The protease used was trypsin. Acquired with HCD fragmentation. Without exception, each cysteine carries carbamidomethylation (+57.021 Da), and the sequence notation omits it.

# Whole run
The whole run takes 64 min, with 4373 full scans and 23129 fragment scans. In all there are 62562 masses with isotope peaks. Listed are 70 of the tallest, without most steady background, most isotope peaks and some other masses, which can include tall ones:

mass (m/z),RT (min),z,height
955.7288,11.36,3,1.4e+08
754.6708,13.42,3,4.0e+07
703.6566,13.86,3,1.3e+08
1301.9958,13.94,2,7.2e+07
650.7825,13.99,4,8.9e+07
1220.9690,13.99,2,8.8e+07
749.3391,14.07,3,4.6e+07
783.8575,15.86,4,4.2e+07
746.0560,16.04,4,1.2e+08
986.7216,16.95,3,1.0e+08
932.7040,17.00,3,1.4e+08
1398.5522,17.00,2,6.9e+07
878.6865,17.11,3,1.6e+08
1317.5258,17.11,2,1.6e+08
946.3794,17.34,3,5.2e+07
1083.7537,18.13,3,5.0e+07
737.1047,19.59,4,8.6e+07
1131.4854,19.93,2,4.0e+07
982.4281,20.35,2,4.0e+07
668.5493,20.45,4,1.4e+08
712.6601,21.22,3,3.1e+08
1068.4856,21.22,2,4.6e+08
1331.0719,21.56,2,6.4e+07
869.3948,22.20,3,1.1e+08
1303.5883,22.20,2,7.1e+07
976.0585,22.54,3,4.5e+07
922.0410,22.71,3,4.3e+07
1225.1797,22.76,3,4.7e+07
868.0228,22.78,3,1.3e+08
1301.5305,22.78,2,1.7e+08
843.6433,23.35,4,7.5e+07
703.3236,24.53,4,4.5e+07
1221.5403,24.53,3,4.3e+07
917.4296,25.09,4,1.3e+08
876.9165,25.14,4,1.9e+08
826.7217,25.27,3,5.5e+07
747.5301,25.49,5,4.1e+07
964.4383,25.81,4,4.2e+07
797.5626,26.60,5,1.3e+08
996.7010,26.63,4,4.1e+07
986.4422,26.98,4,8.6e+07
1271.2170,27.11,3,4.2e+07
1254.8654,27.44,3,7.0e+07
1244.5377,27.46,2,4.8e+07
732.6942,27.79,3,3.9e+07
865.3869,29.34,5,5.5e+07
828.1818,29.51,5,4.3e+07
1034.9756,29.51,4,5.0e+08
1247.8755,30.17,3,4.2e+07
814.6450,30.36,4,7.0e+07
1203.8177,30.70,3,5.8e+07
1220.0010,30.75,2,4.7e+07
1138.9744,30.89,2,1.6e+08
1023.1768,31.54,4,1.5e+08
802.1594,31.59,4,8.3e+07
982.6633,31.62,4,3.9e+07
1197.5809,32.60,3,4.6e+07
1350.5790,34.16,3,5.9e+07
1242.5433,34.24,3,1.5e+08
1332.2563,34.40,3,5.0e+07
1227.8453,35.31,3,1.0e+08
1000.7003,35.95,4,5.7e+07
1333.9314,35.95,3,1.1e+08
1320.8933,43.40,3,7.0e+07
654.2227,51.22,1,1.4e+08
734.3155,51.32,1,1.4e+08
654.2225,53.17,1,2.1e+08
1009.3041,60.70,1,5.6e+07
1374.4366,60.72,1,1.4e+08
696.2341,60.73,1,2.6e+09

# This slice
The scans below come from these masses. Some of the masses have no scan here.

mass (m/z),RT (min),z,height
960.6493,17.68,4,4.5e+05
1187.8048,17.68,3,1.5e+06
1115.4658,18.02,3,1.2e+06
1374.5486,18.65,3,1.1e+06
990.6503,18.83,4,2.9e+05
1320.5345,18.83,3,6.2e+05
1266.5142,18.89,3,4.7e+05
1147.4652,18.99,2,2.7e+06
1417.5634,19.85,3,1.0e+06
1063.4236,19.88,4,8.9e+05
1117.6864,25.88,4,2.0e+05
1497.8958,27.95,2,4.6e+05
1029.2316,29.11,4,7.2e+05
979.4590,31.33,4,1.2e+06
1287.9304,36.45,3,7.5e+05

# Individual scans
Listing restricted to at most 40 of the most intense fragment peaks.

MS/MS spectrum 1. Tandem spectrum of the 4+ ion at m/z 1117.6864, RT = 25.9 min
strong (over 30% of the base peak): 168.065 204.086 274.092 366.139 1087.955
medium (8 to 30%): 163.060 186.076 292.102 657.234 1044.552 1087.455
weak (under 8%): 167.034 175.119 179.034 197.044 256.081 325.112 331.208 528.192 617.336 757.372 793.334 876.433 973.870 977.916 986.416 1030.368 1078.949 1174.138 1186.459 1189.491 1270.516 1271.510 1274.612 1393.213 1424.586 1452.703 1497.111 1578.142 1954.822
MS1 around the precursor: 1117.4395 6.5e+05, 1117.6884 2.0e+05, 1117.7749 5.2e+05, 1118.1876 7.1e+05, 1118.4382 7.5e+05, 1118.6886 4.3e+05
Assignments: none
Sequence: no peptide assigned

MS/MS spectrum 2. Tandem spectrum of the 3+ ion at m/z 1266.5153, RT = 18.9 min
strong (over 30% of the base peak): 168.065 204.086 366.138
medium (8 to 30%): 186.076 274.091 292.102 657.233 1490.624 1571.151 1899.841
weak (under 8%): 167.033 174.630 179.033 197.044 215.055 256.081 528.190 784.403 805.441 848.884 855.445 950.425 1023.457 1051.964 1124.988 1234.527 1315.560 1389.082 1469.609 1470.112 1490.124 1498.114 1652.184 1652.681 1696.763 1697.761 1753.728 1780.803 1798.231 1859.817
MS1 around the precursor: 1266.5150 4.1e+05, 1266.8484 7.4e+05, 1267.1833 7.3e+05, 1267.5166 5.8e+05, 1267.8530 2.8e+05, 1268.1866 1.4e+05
Assignments: none
Sequence: none found

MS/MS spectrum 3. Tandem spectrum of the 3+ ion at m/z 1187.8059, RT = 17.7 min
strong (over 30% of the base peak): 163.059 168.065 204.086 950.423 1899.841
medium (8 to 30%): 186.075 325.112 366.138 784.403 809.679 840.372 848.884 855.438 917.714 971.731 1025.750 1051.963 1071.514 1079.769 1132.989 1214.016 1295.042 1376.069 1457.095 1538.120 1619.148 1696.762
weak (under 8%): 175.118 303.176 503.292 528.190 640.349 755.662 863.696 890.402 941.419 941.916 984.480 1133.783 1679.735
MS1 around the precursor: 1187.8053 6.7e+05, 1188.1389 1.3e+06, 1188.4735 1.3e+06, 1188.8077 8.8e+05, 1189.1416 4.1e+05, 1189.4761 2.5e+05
Assignments: y1 +R at 175.118; y2 +Q at 303.176; y8 at 855.438; y9 +E at 984.480; y10 +S at 1071.514; HexNAc-2H2O oxonium at 168.065; HexNAc-H2O oxonium at 186.075; HexNAc oxonium at 204.086; HexHexNAc oxonium at 366.138; Hex2HexNAc oxonium at 528.190; Y3+++ at 755.662; Y4+++ at 809.679; Y0++ at 848.884; Y5+++ at 863.696; Y1++ at 950.423; Y2++ at 1051.963; Y3++ at 1132.989; Y4++ at 1214.016; Y5++ at 1295.042; Y0 at 1696.762; Y1 at 1899.841
Sequence: GYYN(HexNAc2Hex9)QSEGGSHTIQR
Confidence in the match: 90%

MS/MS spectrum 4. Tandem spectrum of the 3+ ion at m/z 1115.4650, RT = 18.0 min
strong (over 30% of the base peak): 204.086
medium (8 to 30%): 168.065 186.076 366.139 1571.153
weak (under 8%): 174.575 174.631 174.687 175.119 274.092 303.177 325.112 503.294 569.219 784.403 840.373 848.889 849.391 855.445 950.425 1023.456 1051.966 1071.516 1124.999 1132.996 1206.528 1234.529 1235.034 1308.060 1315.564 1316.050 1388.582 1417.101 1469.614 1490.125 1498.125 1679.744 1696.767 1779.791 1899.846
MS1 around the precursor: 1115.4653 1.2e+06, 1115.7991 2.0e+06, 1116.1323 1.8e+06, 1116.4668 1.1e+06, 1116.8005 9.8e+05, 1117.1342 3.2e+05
Assignments: y1 +R at 175.119; y2 +Q at 303.177; y8 at 855.445; y10 +SE at 1071.516; HexNAc-2H2O oxonium at 168.065; HexNAc-H2O oxonium at 186.076; HexNAc oxonium at 204.086; HexHexNAc oxonium at 366.139; Y0++ at 848.889; Y1++ at 950.425; Y1+Fuc++ at 1023.456; Y2++ at 1051.966; Y2+Fuc++ at 1124.999; Y3++ at 1132.996; Y0 at 1696.767; Y1 at 1899.846; Y0++ M+1 at 849.391
Sequence: GYYN(HexNAc5Hex3Fuc1)QSEGGSHTIQR
Confidence in the match: 90%

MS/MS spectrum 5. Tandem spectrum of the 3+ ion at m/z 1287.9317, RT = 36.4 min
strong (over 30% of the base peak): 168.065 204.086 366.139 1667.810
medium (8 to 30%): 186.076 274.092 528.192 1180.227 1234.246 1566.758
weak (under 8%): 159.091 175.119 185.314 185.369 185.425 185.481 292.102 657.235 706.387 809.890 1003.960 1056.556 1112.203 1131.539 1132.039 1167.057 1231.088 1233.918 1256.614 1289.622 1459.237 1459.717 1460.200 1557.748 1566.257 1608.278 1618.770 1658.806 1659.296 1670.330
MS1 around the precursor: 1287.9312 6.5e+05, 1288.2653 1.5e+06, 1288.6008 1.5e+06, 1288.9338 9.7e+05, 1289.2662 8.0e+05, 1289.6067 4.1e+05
Assignments: none
Sequence: not identified

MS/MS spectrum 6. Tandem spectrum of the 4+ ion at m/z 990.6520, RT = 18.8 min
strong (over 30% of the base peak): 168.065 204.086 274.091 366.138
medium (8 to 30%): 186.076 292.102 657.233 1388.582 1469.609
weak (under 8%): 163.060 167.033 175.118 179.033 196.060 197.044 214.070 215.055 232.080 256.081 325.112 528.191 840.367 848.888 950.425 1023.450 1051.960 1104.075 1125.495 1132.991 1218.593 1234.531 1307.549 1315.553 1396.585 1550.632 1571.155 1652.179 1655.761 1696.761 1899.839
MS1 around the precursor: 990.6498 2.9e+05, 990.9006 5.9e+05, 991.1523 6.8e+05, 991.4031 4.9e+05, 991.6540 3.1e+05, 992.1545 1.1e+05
Assignments: none
Sequence: unknown

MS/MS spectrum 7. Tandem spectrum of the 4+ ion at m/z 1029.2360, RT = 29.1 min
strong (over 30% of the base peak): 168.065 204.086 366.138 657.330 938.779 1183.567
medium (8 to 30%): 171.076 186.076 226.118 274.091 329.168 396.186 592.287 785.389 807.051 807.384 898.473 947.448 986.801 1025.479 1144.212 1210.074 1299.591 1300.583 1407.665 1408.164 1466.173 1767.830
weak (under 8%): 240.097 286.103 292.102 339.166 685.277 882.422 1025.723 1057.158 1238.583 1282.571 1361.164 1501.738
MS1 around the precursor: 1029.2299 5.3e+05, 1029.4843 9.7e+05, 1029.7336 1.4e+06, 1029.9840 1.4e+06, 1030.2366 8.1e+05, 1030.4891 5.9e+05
Assignments: y6 at 657.330; y6++ at 329.168; y7 +Q at 785.389; b8 at 1025.479; y14-H2O at 1501.738; y25-H2O++ at 1408.164; b2-NH3 at 240.097
Sequence: QQQQQQQQQQQQQQQEAWLSSSSLQTAFQANHSTK
Confidence in the match: 60%

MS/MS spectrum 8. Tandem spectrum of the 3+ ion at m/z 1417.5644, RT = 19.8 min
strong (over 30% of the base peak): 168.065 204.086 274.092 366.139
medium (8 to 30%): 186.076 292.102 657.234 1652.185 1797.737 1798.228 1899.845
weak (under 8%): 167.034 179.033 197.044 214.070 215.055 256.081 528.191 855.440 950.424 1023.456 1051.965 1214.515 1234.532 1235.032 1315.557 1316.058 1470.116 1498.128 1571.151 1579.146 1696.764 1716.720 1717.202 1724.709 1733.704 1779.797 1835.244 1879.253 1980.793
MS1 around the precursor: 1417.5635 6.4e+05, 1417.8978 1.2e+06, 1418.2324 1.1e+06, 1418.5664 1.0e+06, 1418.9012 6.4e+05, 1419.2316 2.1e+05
Assignments: none
Sequence: no reliable match

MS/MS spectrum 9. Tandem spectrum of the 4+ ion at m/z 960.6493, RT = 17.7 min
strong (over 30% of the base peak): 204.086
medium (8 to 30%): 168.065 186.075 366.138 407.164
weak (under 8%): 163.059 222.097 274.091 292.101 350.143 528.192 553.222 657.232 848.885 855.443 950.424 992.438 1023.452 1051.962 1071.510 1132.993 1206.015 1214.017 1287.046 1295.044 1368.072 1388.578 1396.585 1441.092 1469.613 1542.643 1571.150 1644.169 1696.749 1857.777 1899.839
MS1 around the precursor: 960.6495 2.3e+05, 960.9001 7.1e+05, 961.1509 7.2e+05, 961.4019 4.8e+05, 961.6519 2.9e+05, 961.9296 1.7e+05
Assignments: none
Sequence: no reliable match

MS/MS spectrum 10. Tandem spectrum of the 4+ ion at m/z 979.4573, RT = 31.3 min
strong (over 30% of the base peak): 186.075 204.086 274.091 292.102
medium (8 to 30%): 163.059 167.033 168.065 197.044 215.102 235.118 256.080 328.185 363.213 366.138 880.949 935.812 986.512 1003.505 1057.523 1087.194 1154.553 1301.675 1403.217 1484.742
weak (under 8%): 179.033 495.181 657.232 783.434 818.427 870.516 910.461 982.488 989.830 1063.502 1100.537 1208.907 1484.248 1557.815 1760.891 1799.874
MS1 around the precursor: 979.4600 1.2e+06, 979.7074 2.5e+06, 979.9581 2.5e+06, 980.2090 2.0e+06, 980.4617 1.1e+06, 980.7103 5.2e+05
Assignments: none
Sequence: unassigned

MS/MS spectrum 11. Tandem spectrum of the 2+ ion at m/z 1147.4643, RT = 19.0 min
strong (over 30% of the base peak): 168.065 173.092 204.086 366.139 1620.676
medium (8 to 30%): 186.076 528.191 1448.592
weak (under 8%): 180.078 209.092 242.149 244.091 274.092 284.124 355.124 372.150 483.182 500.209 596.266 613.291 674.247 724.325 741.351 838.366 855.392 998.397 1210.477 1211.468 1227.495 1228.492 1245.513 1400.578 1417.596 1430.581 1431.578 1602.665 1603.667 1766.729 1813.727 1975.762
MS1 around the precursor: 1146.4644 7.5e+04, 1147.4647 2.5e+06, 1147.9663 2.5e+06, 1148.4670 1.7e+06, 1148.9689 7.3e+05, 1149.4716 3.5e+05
Assignments: y15 at 1603.667; y19-H2O at 1975.762; b6-NH3 at 674.247
Sequence: NWDAGFGM(ox)AGASSNPCSETYR
Confidence in the match: 60%

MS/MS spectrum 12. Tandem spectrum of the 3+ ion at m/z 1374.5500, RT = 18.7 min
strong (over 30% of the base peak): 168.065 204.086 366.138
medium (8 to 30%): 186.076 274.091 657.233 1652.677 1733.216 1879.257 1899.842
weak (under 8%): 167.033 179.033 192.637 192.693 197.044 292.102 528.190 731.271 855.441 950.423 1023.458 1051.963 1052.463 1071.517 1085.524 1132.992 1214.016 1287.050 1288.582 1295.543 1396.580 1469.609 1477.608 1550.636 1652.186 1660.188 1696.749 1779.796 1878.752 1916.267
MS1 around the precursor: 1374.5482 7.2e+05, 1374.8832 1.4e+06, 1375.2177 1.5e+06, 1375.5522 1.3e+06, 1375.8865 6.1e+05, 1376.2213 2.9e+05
Assignments: none
Sequence: no peptide assigned

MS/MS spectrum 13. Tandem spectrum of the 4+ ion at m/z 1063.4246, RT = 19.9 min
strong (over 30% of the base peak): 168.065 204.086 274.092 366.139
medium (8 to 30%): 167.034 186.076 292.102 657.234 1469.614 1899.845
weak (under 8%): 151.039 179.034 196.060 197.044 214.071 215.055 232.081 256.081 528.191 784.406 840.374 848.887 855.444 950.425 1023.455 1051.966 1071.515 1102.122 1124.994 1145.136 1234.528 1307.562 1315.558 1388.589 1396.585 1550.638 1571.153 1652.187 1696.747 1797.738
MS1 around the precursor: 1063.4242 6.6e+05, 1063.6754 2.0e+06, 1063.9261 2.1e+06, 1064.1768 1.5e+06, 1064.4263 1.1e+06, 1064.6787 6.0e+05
Assignments: none
Sequence: unidentified

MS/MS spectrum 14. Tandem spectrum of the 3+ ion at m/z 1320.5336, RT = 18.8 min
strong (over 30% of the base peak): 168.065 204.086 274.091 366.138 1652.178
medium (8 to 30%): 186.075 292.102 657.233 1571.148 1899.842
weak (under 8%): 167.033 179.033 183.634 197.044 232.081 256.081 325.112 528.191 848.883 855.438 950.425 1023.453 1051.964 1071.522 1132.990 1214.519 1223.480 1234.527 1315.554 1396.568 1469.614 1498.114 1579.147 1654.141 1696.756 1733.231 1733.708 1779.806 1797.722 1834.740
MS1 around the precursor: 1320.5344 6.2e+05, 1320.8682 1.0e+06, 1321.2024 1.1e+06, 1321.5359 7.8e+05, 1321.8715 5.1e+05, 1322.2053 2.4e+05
Assignments: none
Sequence: unknown

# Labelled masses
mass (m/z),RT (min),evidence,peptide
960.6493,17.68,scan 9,unknown
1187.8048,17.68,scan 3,GYYN(HexNAc2Hex9)QSEGGSHTIQR
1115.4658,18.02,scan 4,GYYN(HexNAc5Hex3Fuc1)QSEGGSHTIQR
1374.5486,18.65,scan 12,unknown
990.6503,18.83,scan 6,unknown
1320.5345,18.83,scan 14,unknown
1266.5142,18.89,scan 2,unknown
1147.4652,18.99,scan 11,NWDAGFGM(ox)AGASSNPCSETYR (uncertain)
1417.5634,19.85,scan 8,unknown
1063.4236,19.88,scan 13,unknown
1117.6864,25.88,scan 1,unknown
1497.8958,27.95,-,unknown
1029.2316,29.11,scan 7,QQQQQQQQQQQQQQQEAWLSSSSLQTAFQANHSTK (uncertain)
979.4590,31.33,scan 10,unknown
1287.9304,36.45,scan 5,unknown